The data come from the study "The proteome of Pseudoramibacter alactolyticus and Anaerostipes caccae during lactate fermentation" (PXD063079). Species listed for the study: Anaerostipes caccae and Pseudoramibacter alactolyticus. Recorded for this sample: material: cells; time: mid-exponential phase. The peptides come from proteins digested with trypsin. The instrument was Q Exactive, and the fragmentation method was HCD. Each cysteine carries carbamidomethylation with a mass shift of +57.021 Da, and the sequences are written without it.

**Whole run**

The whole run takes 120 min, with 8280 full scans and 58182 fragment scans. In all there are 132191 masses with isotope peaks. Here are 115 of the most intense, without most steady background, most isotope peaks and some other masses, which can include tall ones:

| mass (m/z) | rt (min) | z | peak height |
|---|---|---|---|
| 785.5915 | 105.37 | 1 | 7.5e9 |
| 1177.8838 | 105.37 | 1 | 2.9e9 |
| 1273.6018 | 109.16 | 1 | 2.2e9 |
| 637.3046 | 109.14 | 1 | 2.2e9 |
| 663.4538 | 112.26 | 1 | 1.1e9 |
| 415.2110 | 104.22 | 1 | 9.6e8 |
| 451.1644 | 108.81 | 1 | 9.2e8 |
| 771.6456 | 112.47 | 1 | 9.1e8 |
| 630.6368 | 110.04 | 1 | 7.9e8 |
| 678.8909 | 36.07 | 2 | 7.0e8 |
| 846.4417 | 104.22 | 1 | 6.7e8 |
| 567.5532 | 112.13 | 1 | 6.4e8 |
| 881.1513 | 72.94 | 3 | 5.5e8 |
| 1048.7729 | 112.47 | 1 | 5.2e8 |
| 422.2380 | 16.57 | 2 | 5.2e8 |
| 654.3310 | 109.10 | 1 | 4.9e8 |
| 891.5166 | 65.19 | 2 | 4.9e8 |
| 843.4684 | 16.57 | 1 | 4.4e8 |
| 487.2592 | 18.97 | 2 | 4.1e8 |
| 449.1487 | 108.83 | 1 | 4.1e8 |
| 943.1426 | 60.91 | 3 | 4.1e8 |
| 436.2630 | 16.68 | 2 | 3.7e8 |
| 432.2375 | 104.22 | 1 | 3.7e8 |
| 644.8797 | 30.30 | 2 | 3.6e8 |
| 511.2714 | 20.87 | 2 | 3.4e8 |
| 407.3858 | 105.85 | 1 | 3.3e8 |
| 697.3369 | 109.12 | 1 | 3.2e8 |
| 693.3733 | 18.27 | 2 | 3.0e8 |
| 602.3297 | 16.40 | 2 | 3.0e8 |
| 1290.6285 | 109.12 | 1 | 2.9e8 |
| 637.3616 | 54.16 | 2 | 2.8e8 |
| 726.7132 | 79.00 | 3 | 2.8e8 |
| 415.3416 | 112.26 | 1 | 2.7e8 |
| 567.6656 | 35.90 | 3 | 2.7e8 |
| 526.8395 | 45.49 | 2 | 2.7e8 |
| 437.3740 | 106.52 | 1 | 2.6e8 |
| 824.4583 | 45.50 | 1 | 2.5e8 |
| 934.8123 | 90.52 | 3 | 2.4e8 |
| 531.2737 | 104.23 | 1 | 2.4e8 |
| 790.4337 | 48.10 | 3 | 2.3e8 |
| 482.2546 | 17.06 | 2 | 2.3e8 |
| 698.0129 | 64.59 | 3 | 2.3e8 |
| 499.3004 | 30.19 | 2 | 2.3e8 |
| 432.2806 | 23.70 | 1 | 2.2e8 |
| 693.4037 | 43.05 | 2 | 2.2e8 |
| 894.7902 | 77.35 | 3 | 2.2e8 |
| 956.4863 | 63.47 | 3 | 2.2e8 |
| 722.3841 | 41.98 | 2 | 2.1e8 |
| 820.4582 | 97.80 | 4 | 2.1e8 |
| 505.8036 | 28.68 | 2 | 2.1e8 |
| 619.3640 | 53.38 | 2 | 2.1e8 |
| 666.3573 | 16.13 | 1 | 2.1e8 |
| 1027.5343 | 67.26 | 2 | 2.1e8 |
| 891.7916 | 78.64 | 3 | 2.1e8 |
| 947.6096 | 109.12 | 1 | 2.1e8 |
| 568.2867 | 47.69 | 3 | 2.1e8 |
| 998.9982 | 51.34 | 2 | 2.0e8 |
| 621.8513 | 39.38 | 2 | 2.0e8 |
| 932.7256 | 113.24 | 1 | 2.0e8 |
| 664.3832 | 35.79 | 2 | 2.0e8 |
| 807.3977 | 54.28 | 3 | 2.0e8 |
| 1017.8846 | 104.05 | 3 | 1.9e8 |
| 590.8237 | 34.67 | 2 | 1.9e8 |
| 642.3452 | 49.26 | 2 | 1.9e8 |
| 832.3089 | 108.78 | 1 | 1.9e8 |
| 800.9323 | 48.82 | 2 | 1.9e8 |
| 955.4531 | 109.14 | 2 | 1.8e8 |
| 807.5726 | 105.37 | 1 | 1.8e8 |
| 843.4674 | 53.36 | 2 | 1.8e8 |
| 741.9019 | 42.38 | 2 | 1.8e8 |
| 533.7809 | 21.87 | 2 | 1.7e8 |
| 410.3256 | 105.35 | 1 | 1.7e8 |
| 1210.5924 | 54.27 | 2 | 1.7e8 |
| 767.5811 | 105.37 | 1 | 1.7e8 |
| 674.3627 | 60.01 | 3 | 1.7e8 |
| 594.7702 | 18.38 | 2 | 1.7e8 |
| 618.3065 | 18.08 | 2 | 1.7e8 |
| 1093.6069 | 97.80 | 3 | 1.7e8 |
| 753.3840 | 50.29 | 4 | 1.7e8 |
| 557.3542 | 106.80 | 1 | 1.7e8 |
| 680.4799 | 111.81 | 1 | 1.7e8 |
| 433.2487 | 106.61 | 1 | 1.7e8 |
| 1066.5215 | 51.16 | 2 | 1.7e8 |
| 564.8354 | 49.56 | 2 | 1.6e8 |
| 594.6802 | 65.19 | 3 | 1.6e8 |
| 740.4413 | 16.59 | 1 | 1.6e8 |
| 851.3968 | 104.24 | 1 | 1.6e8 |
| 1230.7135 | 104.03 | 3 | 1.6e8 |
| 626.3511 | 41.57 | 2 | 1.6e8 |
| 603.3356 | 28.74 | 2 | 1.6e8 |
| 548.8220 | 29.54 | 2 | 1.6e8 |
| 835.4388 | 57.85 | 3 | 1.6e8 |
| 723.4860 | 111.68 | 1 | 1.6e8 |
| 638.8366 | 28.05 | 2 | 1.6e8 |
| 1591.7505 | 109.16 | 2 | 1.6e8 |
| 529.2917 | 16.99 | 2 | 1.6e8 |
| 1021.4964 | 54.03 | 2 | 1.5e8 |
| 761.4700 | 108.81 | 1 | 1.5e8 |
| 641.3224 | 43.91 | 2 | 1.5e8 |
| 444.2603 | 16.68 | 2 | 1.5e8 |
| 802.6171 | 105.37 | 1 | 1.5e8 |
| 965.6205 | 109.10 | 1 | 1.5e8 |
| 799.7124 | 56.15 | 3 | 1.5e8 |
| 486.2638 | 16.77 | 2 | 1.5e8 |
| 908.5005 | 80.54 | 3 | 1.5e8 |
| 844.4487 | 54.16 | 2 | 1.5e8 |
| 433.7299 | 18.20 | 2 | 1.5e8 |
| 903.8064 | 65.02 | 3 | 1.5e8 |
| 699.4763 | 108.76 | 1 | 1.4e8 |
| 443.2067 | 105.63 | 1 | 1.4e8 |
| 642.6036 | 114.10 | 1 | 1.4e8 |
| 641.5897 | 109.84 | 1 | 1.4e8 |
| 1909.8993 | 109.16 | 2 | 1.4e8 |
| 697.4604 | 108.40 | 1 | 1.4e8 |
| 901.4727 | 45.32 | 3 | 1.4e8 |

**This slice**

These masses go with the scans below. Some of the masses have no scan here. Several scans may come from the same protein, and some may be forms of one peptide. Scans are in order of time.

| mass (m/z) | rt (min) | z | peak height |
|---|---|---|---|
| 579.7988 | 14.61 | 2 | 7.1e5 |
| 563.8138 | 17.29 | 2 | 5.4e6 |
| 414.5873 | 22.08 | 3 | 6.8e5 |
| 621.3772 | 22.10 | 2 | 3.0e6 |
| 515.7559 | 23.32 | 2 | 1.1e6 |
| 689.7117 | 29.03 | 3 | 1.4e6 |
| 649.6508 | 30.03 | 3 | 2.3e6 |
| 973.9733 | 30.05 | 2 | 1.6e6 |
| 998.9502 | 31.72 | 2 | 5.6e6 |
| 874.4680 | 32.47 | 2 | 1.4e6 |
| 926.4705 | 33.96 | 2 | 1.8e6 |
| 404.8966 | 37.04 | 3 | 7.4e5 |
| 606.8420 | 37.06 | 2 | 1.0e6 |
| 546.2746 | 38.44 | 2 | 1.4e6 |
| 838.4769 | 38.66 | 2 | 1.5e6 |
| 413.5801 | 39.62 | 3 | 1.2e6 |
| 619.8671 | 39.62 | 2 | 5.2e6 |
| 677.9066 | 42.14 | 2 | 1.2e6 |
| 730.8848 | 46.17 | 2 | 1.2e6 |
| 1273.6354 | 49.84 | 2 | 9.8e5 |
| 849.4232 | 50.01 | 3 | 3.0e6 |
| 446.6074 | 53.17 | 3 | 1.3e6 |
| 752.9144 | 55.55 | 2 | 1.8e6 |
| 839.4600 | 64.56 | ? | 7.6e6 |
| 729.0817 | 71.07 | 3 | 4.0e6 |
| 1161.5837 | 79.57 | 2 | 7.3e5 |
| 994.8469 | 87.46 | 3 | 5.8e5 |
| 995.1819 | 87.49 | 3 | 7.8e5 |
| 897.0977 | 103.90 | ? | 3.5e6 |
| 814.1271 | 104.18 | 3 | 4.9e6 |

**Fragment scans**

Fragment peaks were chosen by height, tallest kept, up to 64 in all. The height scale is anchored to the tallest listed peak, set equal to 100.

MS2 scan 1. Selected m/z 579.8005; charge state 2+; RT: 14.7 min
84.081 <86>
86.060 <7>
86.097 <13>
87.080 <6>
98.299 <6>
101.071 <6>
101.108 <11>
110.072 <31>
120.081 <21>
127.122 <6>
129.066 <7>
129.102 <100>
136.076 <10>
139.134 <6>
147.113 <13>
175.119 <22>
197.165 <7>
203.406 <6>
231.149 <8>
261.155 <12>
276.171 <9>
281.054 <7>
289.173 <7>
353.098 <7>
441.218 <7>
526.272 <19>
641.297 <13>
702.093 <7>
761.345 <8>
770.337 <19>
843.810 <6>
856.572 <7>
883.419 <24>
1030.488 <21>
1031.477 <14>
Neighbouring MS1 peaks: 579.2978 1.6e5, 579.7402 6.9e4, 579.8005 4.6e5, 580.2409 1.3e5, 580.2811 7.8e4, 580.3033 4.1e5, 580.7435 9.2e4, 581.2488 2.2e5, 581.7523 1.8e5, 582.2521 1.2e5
Best hit: KFIEN[Deamidated]GAHGGK 99%
Protein: Putative K(+)-stimulated pyrophosphate-energized sodium pump (hppA, E6ME98)
Interpreted peaks: 147.113: y1; 261.155: y3; 526.272: y6; 641.297: y7; 770.337: y8; 883.419: y9; 1030.488: y10; 276.171: b2; 129.102: y1-H2O; 441.218: b8-NH3++; 101.108: a1; 84.081: imm(K-NH3); 86.097: imm(L/I); 110.072: imm(H); 120.081: imm(F)

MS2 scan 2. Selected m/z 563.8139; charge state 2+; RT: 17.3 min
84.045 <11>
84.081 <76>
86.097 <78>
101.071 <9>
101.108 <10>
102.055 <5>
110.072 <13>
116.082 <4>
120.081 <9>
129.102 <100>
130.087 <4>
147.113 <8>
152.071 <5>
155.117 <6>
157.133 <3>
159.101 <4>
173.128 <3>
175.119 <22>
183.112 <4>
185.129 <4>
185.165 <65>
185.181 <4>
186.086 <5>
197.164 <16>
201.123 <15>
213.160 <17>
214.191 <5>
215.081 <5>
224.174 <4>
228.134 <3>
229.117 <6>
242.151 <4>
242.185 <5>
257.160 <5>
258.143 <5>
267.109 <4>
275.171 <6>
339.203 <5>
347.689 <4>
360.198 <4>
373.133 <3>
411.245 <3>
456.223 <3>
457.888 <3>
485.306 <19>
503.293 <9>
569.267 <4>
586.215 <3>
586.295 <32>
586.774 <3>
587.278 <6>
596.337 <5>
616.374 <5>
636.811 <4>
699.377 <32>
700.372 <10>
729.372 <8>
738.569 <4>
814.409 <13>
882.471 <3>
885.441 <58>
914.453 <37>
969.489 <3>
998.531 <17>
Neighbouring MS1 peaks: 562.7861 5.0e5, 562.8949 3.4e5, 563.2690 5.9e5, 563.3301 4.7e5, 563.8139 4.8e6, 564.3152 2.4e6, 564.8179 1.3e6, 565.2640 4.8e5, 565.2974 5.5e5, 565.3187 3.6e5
Best hit: KIADLPENAR 99%
Protein: Adenylosuccinate synthetase (purA, E6MJV0)
Interpreted peaks: 175.119: y1; 360.198: y3; 586.295: y5; 699.377: y6; 814.409: y7; 885.441: y8; 998.531: y9; 242.185: b2; 569.267: y5-NH3; 224.174: b2-H2O; 101.108: a1; 214.191: a2; 84.045: imm(E-H2O); 84.081: imm(K-NH3); 86.097: imm(L/I); 102.055: imm(E)

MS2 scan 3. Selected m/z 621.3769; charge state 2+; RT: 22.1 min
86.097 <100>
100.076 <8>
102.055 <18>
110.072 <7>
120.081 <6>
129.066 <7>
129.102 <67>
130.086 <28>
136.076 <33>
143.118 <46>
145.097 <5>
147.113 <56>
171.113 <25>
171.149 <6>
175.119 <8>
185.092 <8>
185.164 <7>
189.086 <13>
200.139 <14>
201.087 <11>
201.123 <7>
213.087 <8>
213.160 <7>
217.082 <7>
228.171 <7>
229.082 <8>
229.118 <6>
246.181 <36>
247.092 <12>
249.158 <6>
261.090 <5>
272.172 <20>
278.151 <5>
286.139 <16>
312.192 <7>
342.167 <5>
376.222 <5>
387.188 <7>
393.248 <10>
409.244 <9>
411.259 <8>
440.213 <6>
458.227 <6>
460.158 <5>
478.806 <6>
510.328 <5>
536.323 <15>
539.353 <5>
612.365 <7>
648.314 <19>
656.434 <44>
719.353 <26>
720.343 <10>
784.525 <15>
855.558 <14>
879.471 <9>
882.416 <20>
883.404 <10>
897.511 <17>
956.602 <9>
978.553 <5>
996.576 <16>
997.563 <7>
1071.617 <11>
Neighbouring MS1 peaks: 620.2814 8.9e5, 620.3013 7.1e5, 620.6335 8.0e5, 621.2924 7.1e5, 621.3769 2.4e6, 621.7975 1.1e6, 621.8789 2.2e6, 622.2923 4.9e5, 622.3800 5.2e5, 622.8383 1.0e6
Best hit: GLDTAKPLTVVK 99%
Protein: Ion-translocating oxidoreductase complex subunit G (rnfG, E6MFT0)
Interpreted peaks: 147.113: y1; 246.181: y2; 656.434: y6; 784.525: y7; 855.558: y8; 956.602: y9; 478.806: y9++; 536.323: y10++; 171.113: b2; 286.139: b3; 387.188: b4; 458.227: b5; 897.511: b9; 996.576: b10; 129.102: y1-H2O; 130.086: y1-NH3; 228.171: y2-H2O; 440.213: b5-H2O; 978.553: b10-H2O; 143.118: a2; 612.365: p-H2O++; 189.086: internal DT-CO; 200.139: internal AK; 201.123: internal TV; 217.082: internal DT; 229.118: internal LD; 312.192: internal PLT; 411.259: internal PLTV; 510.328: internal PLTVV; 86.097: imm(L/I)

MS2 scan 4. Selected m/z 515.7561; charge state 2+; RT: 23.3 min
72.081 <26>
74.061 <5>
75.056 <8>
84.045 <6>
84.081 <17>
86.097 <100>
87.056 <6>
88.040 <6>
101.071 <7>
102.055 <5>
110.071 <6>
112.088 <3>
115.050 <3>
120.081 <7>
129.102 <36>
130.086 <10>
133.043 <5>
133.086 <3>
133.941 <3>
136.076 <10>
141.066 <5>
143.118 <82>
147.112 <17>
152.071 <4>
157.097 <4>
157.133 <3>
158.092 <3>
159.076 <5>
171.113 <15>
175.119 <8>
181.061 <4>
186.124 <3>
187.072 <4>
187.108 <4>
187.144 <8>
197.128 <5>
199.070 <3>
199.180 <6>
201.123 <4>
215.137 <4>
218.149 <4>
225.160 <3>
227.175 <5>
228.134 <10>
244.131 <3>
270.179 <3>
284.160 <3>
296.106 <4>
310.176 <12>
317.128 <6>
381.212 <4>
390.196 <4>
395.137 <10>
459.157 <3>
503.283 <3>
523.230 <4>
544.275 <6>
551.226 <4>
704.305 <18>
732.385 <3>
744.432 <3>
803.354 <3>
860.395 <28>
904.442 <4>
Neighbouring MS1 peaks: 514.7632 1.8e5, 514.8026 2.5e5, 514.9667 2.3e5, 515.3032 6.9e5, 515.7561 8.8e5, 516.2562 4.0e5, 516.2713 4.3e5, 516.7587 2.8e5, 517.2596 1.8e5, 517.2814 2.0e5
Best hit: GIGVCYAYK 99%
Protein: Adenylosuccinate synthetase (purA, E6MJV0)
Interpreted peaks: 147.112: y1; 310.176: y2; 381.212: y3; 544.275: y4; 704.305: y5; 860.395: y7; 171.113: b2; 228.134: b3; 129.102: y1-H2O; 130.086: y1-NH3; 143.118: a2; 157.097: internal GV; 270.179: internal IGV; 317.128: internal GVC; 395.137: internal CYA; 72.081: imm(V); 84.081: imm(K-NH3); 86.097: imm(L/I); 133.043: imm(C(cam)); 136.076: imm(Y)

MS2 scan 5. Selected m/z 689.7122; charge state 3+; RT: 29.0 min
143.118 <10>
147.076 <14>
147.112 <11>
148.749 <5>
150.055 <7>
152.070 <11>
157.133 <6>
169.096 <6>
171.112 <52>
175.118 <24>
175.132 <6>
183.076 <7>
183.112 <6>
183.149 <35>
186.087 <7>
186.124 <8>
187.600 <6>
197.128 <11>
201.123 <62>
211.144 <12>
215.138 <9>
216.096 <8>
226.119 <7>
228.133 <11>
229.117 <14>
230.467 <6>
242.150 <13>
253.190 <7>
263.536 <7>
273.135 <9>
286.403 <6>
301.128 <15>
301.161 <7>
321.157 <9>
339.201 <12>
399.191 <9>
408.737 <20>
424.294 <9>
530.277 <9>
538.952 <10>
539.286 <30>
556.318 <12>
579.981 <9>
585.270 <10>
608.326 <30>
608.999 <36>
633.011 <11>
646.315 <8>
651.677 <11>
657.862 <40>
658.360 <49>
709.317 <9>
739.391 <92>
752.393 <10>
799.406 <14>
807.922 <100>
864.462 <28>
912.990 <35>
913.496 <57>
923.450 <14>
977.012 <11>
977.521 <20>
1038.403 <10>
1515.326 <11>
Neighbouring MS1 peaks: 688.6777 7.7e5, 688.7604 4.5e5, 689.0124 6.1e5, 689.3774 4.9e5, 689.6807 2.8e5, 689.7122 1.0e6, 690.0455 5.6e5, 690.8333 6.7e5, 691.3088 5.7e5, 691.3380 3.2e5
Best hit: IGAPIHYVGVGADREALATR with an M+1 precursor 99%
Protein: Adenylosuccinate synthetase (purA, E6MJV0)
Interpreted peaks: 175.118: y1; 408.737: y7++; 530.277: y10++; 608.326: y12++; 657.862: y13++; 739.391: y14++; 807.922: y15++; 864.462: y16++; 912.990: y17++; 608.999: y17+++; 977.012: y19++; 651.677: y19+++; 171.112: b2; 242.150: b3; 339.201: b4; 913.496: y8-H2O; 799.406: y15-NH3++; 143.118: a2; 169.096: internal AP; 183.149: internal PI-CO; 211.144: internal PI; 226.119: internal GAP; 228.133: internal VGA; 273.135: internal HY-CO; 301.128: internal HY; 658.360: y13++ M+1; 977.521: y19++ M+1

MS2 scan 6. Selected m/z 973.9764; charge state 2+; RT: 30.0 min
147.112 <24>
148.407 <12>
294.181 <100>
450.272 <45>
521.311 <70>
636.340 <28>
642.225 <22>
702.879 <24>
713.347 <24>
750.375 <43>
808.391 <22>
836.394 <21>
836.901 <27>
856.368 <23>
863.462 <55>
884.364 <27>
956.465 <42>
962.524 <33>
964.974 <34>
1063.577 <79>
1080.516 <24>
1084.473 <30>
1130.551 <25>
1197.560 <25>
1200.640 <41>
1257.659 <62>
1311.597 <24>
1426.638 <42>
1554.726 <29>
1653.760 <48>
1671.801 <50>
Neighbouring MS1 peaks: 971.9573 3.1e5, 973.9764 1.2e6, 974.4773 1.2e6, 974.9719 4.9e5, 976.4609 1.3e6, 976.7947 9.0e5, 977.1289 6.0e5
Best hit: FQGGDNAGHTVINDAGVFK 99%
Protein: Adenylosuccinate synthetase (purA, E6MJV0)
Interpreted peaks: 147.112: y1; 294.181: y2; 450.272: y4; 521.311: y5; 636.340: y6; 750.375: y7; 863.462: y8; 962.524: y9; 1063.577: y10; 1200.640: y11; 1257.659: y12; 1671.801: y17; 836.394: y17++; 884.364: b9; 1084.473: b11; 1197.560: b12; 1311.597: b13; 1426.638: b14; 1653.760: b17; 713.347: y14-NH3++; 856.368: a9; 964.974: p-H2O++; 836.901: y17++ M+1

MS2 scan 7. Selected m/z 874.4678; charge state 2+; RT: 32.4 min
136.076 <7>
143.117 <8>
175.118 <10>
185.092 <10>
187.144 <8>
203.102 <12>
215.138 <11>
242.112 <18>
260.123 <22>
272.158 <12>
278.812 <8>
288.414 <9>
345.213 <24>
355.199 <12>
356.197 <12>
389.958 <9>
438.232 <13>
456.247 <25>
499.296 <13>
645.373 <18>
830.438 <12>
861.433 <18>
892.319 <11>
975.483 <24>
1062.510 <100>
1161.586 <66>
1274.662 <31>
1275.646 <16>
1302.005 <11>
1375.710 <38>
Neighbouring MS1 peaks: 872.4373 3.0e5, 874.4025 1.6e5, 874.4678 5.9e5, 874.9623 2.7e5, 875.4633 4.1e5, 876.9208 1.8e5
Best hit: TTGITIVSNSETAGLGAR 99%
Protein: Ion-translocating oxidoreductase complex subunit G (rnfG, E6MFT0)
Interpreted peaks: 175.118: y1; 645.373: y7; 861.433: y9; 975.483: y10; 1062.510: y11; 1161.586: y12; 1274.662: y13; 1375.710: y14; 203.102: b2; 260.123: b3; 1275.646: b13; 185.092: b2-H2O; 242.112: b3-H2O; 355.199: b4-H2O; 456.247: b5-H2O; 187.144: internal IT-CO; 215.138: internal IT; 272.158: internal TGI

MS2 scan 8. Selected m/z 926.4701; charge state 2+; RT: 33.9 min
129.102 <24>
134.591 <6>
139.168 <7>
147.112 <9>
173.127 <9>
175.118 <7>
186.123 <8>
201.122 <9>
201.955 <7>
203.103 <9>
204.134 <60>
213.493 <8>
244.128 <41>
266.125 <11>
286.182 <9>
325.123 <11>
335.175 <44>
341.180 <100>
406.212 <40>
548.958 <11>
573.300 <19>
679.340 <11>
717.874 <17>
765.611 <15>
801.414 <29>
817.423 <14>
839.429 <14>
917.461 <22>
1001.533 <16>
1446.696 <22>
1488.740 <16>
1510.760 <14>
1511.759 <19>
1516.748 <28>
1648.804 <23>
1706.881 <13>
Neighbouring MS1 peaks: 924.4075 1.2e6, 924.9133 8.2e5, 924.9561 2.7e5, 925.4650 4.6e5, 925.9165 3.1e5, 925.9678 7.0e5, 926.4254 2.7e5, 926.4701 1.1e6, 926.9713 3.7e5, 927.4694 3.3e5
Best hit: SITDRLDSLGNTTAAMGK with an M+1 precursor 99%
Protein: Putative K(+)-stimulated pyrophosphate-energized sodium pump (hppA, E6ME98)
Interpreted peaks: 147.112: y1; 204.134: y2; 335.175: y3; 406.212: y4; 679.340: y7; 717.874: y14++; 201.122: b2; 573.300: b5; 801.414: b7; 1001.533: b9; 1516.748: b15; 129.102: y1-H2O; 186.123: y2-H2O; 173.127: a2; 917.461: p-NH3++; 203.103: internal TT; 244.128: internal TAA

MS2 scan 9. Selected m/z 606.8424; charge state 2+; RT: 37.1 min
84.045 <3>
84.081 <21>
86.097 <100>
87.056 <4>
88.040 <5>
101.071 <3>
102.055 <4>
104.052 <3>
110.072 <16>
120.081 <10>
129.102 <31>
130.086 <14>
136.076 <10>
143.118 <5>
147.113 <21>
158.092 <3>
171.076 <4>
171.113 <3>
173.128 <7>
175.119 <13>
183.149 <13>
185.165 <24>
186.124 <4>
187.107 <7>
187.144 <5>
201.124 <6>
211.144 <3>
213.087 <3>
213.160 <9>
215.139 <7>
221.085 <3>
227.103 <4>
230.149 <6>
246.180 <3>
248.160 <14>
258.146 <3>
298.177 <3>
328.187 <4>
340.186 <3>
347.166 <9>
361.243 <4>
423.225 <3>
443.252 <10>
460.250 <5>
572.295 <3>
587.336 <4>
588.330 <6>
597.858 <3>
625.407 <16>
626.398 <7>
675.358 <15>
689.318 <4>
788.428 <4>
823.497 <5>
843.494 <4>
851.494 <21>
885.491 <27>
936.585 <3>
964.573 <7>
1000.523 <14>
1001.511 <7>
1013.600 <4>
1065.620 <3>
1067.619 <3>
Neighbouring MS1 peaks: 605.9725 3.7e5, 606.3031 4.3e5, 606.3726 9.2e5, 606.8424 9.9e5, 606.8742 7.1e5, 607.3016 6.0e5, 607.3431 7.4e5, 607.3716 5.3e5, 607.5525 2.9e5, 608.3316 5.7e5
Best hit: IVDPISYLHR 98%
Protein: Adenylosuccinate synthetase (purA, E6MJV0)
Interpreted peaks: 175.119: y1; 588.330: y4; 675.358: y5; 885.491: y7; 443.252: y7++; 1000.523: y8; 213.160: b2; 328.187: b3; 788.428: b7; 158.092: y1-NH3; 185.165: a2; 173.128: internal IS-CO; 183.149: internal PI-CO; 201.124: internal IS; 211.144: internal PI; 213.087: internal DP; 298.177: internal PIS; 86.097: imm(L/I); 88.040: imm(D); 110.072: imm(H); 136.076: imm(Y)

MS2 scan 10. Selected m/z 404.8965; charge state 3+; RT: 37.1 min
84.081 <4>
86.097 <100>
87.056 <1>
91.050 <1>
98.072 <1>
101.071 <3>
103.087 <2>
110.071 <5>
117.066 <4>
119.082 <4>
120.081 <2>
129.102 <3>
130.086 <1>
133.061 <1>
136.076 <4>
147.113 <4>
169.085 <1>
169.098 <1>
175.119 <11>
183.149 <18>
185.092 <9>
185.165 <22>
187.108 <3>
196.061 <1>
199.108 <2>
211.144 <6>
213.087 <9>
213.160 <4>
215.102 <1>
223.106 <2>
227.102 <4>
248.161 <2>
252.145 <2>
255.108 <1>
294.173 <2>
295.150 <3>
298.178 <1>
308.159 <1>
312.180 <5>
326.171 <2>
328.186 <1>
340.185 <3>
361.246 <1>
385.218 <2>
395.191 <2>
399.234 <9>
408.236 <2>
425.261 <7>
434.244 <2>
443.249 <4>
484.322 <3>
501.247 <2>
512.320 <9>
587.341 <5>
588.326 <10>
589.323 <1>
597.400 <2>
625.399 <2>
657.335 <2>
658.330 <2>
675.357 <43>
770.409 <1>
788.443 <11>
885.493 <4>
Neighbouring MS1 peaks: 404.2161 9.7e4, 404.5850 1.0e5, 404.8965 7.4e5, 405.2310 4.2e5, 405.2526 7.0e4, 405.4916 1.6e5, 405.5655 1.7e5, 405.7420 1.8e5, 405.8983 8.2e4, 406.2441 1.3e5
The same neutral mass as scan 9, at another charge and at about the same time. Shared peaks include scan 9's b2, b3, y1, y4, y5, y7 and y7++.
Best hit: IVDPISYLHR 99%
Protein: Adenylosuccinate synthetase (purA, E6MJV0)
Interpreted peaks: 175.119: y1; 312.180: y2; 425.261: y3; 588.326: y4; 675.357: y5; 788.443: y6; 885.493: y7; 443.249: y7++; 213.160: b2; 328.186: b3; 295.150: y2-NH3; 408.236: y3-NH3; 658.330: y5-NH3; 434.244: y7-H2O++; 770.409: b7-H2O; 185.165: a2; 183.149: internal PI-CO; 185.092: internal DP-CO; 187.108: internal VD-CO; 211.144: internal PI; 213.087: internal DP; 215.102: internal VD; 298.178: internal PIS; 326.171: internal DPI; 501.247: internal SYLH; 86.097: imm(L/I); 110.071: imm(H); 136.076: imm(Y)

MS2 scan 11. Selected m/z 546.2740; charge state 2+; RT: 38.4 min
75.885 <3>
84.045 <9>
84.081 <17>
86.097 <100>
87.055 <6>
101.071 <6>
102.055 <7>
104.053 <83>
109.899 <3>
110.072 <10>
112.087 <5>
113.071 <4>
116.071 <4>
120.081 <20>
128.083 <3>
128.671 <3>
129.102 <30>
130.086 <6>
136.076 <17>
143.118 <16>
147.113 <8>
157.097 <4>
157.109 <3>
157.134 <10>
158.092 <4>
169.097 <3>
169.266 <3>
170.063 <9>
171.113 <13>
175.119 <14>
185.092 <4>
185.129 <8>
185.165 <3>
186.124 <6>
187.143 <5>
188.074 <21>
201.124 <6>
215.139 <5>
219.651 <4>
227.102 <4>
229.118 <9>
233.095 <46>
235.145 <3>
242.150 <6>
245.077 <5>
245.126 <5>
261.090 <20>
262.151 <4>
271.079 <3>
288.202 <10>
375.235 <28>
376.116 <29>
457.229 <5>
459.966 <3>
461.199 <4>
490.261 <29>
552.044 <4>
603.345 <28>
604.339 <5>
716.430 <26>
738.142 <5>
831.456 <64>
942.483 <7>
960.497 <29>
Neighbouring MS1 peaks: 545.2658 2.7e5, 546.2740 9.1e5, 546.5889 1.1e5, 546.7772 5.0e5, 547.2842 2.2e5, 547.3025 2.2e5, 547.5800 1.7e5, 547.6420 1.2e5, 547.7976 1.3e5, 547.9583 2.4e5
Best hit: MEDLLDLSR 99%
Protein: Adenylosuccinate synthetase (purA, E6MJV0)
Interpreted peaks: 175.119: y1; 262.151: y2; 375.235: y3; 490.261: y4; 603.345: y5; 716.430: y6; 831.456: y7; 960.497: y8; 261.090: b2; 376.116: b3; 157.109: y1-H2O; 158.092: y1-NH3; 245.126: y2-NH3; 942.483: y8-H2O; 233.095: a2; 201.124: internal LS; 229.118: internal DL; 245.077: internal ED; 457.229: internal DLLD; 84.045: imm(E-H2O); 86.097: imm(L/I); 102.055: imm(E); 104.053: imm(M); 112.087: imm(R-NH3)

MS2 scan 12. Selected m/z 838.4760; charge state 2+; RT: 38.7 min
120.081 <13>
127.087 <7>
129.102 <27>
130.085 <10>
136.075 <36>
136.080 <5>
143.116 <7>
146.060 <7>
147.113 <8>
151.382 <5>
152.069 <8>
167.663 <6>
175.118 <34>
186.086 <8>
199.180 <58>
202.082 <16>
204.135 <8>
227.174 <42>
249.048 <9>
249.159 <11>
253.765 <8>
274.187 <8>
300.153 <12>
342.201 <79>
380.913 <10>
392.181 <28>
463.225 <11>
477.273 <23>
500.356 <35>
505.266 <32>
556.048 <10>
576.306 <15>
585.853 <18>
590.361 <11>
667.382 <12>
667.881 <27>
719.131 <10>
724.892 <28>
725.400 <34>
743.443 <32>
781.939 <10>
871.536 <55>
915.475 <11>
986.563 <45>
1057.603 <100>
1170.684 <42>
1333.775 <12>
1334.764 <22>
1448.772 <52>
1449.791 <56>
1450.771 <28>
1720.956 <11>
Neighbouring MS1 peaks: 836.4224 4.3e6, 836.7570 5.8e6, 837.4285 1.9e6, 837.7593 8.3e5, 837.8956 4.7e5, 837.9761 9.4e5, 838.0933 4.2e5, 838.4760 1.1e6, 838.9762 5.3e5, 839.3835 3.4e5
Best hit: IIDYLADKQDLIVR with an M+1 precursor 99%
Protein: Adenylosuccinate synthetase (purA, E6MJV0)
Interpreted peaks: 175.118: y1; 274.187: y2; 500.356: y4; 743.443: y6; 871.536: y7; 986.563: y8; 1057.603: y9; 1170.684: y10; 585.853: y10++; 667.382: y11++; 1448.772: y12; 724.892: y12++; 227.174: b2; 342.201: b3; 505.266: b4; 915.475: b8-NH3; 199.180: a2; 477.273: a4; 300.153: internal LAD; 392.181: internal IDY; 136.075: imm(Y); 667.881: y11++ M+1; 725.400: y12++ M+1

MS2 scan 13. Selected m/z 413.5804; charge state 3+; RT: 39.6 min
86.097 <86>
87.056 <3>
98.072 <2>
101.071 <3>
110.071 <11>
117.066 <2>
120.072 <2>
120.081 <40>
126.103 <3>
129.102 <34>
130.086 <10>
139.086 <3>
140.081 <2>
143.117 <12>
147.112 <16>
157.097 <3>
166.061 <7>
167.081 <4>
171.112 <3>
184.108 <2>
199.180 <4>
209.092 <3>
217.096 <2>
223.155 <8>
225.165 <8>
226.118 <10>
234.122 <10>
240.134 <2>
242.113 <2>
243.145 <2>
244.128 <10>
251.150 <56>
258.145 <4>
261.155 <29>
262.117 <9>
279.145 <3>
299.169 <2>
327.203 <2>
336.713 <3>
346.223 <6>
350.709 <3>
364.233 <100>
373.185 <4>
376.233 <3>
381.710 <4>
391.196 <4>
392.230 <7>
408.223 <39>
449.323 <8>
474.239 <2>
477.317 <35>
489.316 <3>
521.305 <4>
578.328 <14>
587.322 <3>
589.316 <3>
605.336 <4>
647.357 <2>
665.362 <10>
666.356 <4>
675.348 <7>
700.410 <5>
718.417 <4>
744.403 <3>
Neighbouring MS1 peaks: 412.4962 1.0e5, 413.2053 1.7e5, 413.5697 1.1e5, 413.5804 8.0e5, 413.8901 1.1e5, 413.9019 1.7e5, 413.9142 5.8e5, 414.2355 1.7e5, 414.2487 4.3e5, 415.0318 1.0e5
Best hit: LHLIPSGIFNK 99%
Protein: Adenylosuccinate synthetase (purA, E6MJV0)
Interpreted peaks: 147.112: y1; 261.155: y2; 408.223: y3; 521.305: y4; 578.328: y5; 665.362: y6; 381.710: y7++; 251.150: b2; 364.233: b3; 477.317: b4; 718.417: b7; 129.102: y1-H2O; 130.086: y1-NH3; 243.145: y2-H2O; 244.128: y2-NH3; 391.196: y3-NH3; 744.403: y7-H2O; 346.223: b3-H2O; 700.410: b7-H2O; 350.709: b7-H2O++; 223.155: a2; 449.323: a4; 143.117: internal GI-CO; 171.112: internal GI; 234.122: internal FN-CO; 240.134: internal SGI-H2O; 242.113: internal PSG; 258.145: internal SGI; 262.117: internal FN; 86.097: imm(L/I); 87.056: imm(N); 110.071: imm(H); 120.081: imm(F)

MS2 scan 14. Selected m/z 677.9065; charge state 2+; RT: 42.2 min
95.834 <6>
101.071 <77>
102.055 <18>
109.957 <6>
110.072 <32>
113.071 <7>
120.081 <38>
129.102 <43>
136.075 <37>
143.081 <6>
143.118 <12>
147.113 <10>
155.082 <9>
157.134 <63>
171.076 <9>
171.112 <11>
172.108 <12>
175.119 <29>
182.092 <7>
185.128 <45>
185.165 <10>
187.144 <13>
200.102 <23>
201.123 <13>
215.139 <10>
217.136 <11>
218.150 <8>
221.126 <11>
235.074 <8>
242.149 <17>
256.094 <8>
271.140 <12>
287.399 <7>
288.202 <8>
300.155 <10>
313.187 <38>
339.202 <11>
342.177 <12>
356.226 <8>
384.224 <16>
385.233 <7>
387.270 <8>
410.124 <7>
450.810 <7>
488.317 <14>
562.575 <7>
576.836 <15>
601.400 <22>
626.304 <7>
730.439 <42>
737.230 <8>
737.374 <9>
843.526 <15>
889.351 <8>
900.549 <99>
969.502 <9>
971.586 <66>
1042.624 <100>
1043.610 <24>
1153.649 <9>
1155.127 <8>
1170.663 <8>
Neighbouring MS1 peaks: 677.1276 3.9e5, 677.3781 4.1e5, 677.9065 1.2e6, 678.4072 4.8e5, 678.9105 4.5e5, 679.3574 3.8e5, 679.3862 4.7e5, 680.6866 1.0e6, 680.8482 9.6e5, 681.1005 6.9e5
Best hit: ALQAAGLEITVIR 99%
Protein: Small ribosomal subunit protein uS11 (rpsK, E6MHJ9)
Interpreted peaks: 175.119: y1; 288.202: y2; 387.270: y3; 488.317: y4; 601.400: y5; 730.439: y6; 843.526: y7; 900.549: y8; 971.586: y9; 1042.624: y10; 185.128: b2; 313.187: b3; 384.224: b4; 1153.649: y11-NH3; 576.836: y11-H2O++; 737.374: b8-NH3; 157.134: a2; 356.226: a4; 143.081: internal AA; 143.118: internal GL-CO; 171.112: internal GL; 172.108: internal QA-CO; 187.144: internal IT-CO; 200.102: internal QA; 201.123: internal TV; 215.139: internal IT; 242.149: internal LQ; 271.140: internal QAA; 300.155: internal GLE; 101.071: imm(Q); 102.055: imm(E)

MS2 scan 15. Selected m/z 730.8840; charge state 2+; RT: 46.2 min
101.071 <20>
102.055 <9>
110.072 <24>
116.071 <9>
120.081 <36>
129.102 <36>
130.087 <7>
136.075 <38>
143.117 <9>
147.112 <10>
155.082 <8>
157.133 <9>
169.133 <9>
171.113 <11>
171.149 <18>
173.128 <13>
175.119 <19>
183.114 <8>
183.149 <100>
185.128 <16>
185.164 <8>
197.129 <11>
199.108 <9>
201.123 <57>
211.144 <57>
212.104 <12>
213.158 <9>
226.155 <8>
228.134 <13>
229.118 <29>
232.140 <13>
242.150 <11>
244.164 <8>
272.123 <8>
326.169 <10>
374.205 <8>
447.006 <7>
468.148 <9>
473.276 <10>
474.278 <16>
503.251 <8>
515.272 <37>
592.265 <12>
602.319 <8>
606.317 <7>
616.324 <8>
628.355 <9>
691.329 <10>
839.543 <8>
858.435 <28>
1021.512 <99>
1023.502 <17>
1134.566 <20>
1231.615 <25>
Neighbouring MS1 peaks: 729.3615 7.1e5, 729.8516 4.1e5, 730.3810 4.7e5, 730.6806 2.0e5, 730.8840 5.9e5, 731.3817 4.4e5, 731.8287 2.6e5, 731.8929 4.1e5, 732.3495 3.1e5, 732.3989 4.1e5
Best hit: VEPIYETLPGWR with an M+1 precursor 99%
Protein: Adenylosuccinate synthetase (purA, E6MJV0)
Interpreted peaks: 175.119: y1; 515.272: y4; 628.355: y5; 858.435: y7; 1021.512: y8; 616.324: y10++; 229.118: b2; 326.169: b3; 602.319: b5; 201.123: a2; 374.205: internal PIY; 503.251: internal EPIY; 102.055: imm(E); 136.075: imm(Y)

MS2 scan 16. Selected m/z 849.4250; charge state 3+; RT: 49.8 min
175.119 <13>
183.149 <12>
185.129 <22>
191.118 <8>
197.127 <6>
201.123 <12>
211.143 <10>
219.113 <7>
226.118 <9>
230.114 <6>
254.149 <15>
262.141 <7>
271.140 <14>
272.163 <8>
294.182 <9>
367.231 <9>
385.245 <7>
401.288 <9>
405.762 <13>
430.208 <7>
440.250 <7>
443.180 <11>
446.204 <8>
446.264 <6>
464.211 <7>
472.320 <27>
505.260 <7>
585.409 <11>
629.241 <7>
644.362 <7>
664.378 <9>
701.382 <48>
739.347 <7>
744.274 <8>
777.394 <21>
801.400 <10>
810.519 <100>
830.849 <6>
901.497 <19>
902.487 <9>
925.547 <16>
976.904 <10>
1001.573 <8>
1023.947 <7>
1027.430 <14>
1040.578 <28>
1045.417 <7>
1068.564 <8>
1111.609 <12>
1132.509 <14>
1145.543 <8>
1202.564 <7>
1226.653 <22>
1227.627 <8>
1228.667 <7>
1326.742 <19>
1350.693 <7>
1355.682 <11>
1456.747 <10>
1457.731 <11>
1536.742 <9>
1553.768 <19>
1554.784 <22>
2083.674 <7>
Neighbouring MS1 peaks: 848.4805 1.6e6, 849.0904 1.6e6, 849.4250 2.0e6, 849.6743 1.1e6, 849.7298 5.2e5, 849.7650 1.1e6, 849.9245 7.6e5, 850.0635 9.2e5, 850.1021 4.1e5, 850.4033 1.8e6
Best hit: AFSSAVGAGPFPTEDADDPQIAIIR with an M+1 precursor 99%
Protein: Adenylosuccinate synthetase (purA, E6MJV0)
Interpreted peaks: 175.119: y1; 401.288: y3; 472.320: y4; 585.409: y5; 810.519: y7; 405.762: y7++; 925.547: y8; 1040.578: y9; 1111.609: y10; 1226.653: y11; 1355.682: y12; 1456.747: y13; 1553.768: y14; 777.394: y14++; 219.113: b2; 464.211: b5; 1536.742: y14-NH3; 446.204: b5-H2O; 191.118: a2; 185.129: internal IA; 226.118: internal PQ; 443.180: internal PTED; 629.241: internal PTEDAD; 1554.784: y14 M+1

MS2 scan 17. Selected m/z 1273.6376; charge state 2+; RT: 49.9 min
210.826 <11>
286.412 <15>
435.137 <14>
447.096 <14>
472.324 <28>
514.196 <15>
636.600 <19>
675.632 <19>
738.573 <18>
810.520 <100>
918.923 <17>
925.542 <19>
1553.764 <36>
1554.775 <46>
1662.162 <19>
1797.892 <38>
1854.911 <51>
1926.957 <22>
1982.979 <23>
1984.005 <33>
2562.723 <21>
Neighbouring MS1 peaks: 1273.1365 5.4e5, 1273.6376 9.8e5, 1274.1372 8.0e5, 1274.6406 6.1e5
Best hit: AFSSAVGAGPFPTEDADDPQIAIIR with an M+1 precursor 90%
Protein: Adenylosuccinate synthetase (purA, E6MJV0)
Interpreted peaks: 472.324: y4; 810.520: y7; 925.542: y8; 1553.764: y14; 1797.892: y16; 1854.911: y17; 1982.979: y19; 1554.775: y14 M+1

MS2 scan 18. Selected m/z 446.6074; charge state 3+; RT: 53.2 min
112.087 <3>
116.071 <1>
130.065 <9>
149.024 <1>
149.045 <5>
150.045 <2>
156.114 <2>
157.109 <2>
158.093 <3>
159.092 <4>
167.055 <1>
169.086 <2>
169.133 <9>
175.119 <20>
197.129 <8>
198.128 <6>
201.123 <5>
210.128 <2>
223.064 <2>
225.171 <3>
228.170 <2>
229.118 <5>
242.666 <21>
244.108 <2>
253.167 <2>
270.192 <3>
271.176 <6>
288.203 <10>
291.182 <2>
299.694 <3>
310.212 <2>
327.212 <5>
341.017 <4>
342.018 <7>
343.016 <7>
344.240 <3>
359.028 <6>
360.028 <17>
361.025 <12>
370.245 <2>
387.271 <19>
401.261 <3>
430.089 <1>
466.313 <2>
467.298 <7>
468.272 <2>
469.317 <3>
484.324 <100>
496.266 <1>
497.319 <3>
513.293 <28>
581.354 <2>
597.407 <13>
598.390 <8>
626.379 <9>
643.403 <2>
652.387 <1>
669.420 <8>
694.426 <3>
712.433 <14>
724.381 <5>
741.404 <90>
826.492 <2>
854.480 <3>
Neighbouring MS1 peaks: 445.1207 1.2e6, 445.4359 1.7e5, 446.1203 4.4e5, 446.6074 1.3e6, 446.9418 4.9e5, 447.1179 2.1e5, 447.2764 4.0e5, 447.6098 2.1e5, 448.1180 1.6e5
Best hit: RLGWLDLPVLR 99%
Protein: Adenylosuccinate synthetase (purA, E6MJV0)
Interpreted peaks: 175.119: y1; 288.203: y2; 387.271: y3; 484.324: y4; 242.666: y4++; 597.407: y5; 712.433: y6; 270.192: b2; 327.212: b3; 513.293: b4; 626.379: b5; 741.404: b6; 854.480: b7; 157.109: y1-H2O; 158.093: y1-NH3; 271.176: y2-NH3; 370.245: y3-NH3; 466.313: y4-H2O; 467.298: y4-NH3; 694.426: y6-H2O; 253.167: b2-NH3; 496.266: b4-NH3; 724.381: b6-NH3; 826.492: a7; 169.133: internal PV-CO; 197.129: internal PV; 201.123: internal LD-CO; 229.118: internal LD; 244.108: internal GW; 310.212: internal LPV; 112.087: imm(R-NH3); 159.092: imm(W)

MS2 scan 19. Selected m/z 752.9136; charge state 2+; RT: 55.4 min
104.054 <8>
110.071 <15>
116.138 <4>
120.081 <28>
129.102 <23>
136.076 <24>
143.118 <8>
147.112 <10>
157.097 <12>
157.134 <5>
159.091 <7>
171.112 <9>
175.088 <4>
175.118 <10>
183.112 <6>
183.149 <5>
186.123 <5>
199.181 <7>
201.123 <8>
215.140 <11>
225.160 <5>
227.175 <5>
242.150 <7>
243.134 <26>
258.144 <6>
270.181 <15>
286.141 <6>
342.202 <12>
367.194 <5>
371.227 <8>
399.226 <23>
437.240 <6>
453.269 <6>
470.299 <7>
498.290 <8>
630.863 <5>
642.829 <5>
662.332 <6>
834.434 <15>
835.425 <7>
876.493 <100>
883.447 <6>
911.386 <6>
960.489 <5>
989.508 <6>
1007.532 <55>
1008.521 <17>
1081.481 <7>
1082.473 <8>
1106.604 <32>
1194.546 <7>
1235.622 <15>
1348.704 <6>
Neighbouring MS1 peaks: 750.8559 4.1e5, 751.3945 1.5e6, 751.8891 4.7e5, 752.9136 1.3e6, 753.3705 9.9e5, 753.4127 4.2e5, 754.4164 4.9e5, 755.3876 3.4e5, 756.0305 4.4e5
Best hit: GVLEVMPFSSGLIR 99%
Protein: Pyridine nucleotide-disulfide oxidoreductase (HMP0721_0957, E6MG24)
Interpreted peaks: 175.118: y1; 876.493: y8; 1007.532: y9; 1106.604: y10; 157.097: b2; 270.181: b3; 399.226: b4; 498.290: b5; 960.489: b9; 989.508: y9-H2O; 129.102: a2; 371.227: a4; 470.299: a5; 143.118: internal GL-CO; 171.112: internal GL; 199.181: internal LI-CO; 215.140: internal LE-CO; 227.175: internal LI; 243.134: internal LE; 258.144: internal SGL; 342.202: internal VLE; 104.054: imm(M); 120.081: imm(F)

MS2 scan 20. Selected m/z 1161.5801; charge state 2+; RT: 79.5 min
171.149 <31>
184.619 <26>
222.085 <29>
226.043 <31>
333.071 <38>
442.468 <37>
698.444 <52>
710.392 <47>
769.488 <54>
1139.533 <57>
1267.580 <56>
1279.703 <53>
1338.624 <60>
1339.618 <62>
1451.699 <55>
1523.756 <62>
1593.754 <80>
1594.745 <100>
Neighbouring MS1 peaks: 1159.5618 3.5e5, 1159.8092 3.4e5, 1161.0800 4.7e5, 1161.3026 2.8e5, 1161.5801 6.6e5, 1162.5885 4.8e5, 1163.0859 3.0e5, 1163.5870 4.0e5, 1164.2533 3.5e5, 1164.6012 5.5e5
Best hit: EVSDALLAAIAEDTSEAAEFIR with an M+1 precursor 60%
Protein: Pyruvate:ferredoxin oxidoreductase (nifJ, E6MIS3), if the peptide is right
Interpreted peaks: 1267.580: y11; 1338.624: y12; 1451.699: y13; 1593.754: y15; 1339.618: y12 M+1; 1594.745: y15 M+1

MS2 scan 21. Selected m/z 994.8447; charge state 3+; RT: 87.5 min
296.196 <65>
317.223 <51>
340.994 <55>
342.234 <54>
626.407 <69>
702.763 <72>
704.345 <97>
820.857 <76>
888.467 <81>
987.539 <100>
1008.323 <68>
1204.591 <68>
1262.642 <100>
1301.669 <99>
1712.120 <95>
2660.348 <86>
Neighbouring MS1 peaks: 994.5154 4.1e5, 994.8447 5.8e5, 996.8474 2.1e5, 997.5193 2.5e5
Best hit: LTVYLDVVNNMLAAYGGEAVALAELDEK with an M+1 precursor 60%
Protein: Adenylosuccinate synthetase (purA, E6MJV0), if the peptide is right
Interpreted peaks: 704.345: y6; 888.467: y8; 987.539: y9; 1301.669: y13; 1262.642: b11; 296.196: b3-H2O

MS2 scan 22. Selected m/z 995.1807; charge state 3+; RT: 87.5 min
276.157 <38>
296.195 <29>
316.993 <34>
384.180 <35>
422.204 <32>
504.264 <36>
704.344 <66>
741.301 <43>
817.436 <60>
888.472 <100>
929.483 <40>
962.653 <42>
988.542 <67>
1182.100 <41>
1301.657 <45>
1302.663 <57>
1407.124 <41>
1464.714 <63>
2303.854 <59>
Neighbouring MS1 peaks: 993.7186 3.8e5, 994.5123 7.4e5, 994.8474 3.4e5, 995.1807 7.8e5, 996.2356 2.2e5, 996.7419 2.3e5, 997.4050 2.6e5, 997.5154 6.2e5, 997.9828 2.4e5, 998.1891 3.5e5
Best hit: LTVYLDVVNNMLAAYGGEAVALAELDEK with an M+2 precursor 85%
Protein: Adenylosuccinate synthetase (purA, E6MJV0)
Interpreted peaks: 276.157: y2; 504.264: y4; 704.344: y6; 817.436: y7; 888.472: y8; 1301.657: y13; 1464.714: y14; 296.195: b3-H2O; 1302.663: y13 M+1

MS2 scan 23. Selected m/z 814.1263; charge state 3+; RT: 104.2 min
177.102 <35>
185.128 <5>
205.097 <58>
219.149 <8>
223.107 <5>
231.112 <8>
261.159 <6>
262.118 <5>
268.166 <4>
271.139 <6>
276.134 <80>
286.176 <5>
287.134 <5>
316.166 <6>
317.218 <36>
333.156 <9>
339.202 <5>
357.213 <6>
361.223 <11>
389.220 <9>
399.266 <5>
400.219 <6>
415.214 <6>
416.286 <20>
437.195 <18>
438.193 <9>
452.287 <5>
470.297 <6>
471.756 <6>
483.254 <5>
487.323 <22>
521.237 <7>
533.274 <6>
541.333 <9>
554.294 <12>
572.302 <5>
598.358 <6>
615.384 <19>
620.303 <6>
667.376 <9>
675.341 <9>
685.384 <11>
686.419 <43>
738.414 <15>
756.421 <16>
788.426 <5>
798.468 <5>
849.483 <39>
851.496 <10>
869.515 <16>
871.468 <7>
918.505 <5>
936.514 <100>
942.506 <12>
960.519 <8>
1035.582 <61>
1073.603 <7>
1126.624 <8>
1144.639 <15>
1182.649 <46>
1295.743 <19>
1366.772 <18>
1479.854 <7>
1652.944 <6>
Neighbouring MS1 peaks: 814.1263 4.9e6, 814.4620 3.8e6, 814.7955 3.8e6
Best hit: GFAIGSAALTALALFVSYAQAVGLK with an M+1 precursor 99%
Protein: Putative K(+)-stimulated pyrophosphate-energized sodium pump (hppA, E6ME98)
Interpreted peaks: 317.218: y3; 416.286: y4; 487.323: y5; 615.384: y6; 686.419: y7; 849.483: y8; 936.514: y9; 1035.582: y10; 1182.649: y11; 1295.743: y12; 1366.772: y13; 1479.854: y14; 205.097: b2; 276.134: b3; 389.220: b4; 533.274: b6; 675.341: b8; 788.426: b9; 960.519: b11; 1073.603: b12; 1144.639: b13; 470.297: y5-NH3; 598.358: y6-NH3; 918.505: y9-H2O; 871.468: b10-H2O; 942.506: b11-H2O; 1126.624: b13-H2O; 177.102: a2; 361.223: a4; 185.128: internal AI; 261.159: internal LF; 268.166: internal ALT-H2O; 271.139: internal AQA; 286.176: internal ALT; 287.134: internal GSAA; 357.213: internal AALT

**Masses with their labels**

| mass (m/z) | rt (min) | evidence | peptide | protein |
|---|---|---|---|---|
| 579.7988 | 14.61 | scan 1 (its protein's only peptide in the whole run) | KFIEN[Deamidated]GAHGGK | hppA (rests on one peptide) |
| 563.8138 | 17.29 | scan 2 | KIADLPENAR | purA |
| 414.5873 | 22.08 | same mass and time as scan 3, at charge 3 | GLDTAKPLTVVK | rnfG |
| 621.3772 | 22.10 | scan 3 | GLDTAKPLTVVK | rnfG |
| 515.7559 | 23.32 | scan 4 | GIGVCYAYK | purA |
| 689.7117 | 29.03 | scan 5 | IGAPIHYVGVGADREALATR with an M+1 precursor | purA |
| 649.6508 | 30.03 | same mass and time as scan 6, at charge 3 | FQGGDNAGHTVINDAGVFK | purA |
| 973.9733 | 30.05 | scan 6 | FQGGDNAGHTVINDAGVFK | purA |
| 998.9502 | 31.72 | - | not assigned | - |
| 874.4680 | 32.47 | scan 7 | TTGITIVSNSETAGLGAR | rnfG |
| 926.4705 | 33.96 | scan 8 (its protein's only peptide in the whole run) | SITDRLDSLGNTTAAMGK with an M+1 precursor | hppA (rests on one peptide) |
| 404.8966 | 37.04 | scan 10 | IVDPISYLHR | purA |
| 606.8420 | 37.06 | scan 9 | IVDPISYLHR | purA |
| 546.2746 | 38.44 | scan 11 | MEDLLDLSR | purA |
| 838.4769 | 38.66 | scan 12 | IIDYLADKQDLIVR with an M+1 precursor | purA |
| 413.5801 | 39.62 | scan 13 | LHLIPSGIFNK | purA |
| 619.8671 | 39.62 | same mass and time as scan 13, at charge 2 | LHLIPSGIFNK | purA |
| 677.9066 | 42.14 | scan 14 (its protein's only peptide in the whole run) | ALQAAGLEITVIR | rpsK (rests on one peptide) |
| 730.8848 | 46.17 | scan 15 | VEPIYETLPGWR with an M+1 precursor | purA |
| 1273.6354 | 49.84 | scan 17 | AFSSAVGAGPFPTEDADDPQIAIIR with an M+1 precursor | purA |
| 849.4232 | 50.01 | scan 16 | AFSSAVGAGPFPTEDADDPQIAIIR with an M+1 precursor | purA |
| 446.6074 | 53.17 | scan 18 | RLGWLDLPVLR | purA |
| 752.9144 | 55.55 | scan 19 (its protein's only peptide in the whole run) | GVLEVMPFSSGLIR | Pyridine nucleotide-disulfide oxidoreductase (E6MG24) (rests on one peptide) |
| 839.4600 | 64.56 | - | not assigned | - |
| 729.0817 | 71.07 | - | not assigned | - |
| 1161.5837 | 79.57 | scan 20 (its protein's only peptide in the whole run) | EVSDALLAAIAEDTSEAAEFIR with an M+1 precursor (uncertain) | nifJ, if the peptide is right (rests on one peptide) |
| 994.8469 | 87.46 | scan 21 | LTVYLDVVNNMLAAYGGEAVALAELDEK with an M+1 precursor (uncertain) | purA, if the peptide is right |
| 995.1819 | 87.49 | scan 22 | LTVYLDVVNNMLAAYGGEAVALAELDEK with an M+2 precursor | purA |
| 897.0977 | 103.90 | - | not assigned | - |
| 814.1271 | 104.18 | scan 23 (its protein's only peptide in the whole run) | GFAIGSAALTALALFVSYAQAVGLK with an M+1 precursor | hppA (rests on one peptide) |

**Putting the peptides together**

- Scans 1, 8 and 23: 3 peptides of Putative K(+)-stimulated pyrophosphate-energized sodium pump (hppA, E6ME98). These scans cover residues 428-470 and 599-609 of its 660 residues.
- Scans 2, 4, 5, 6, 9, 10, 11, 12, 13, 15, 16, 17, 18 and 22: 12 peptides of Adenylosuccinate synthetase (purA, E6MJV0). These scans cover residues 34-77, 143-151, 159-167, 172-199, 211-220, 278-302, 321-331, 381-392, 400-409 and 419-438 of its 438 residues. Scan 21 may belong here too.
- Scans 3 and 7: 2 peptides of Ion-translocating oxidoreductase complex subunit G (rnfG, E6MFT0). These scans cover residues 129-146 and 158-169 of its 211 residues.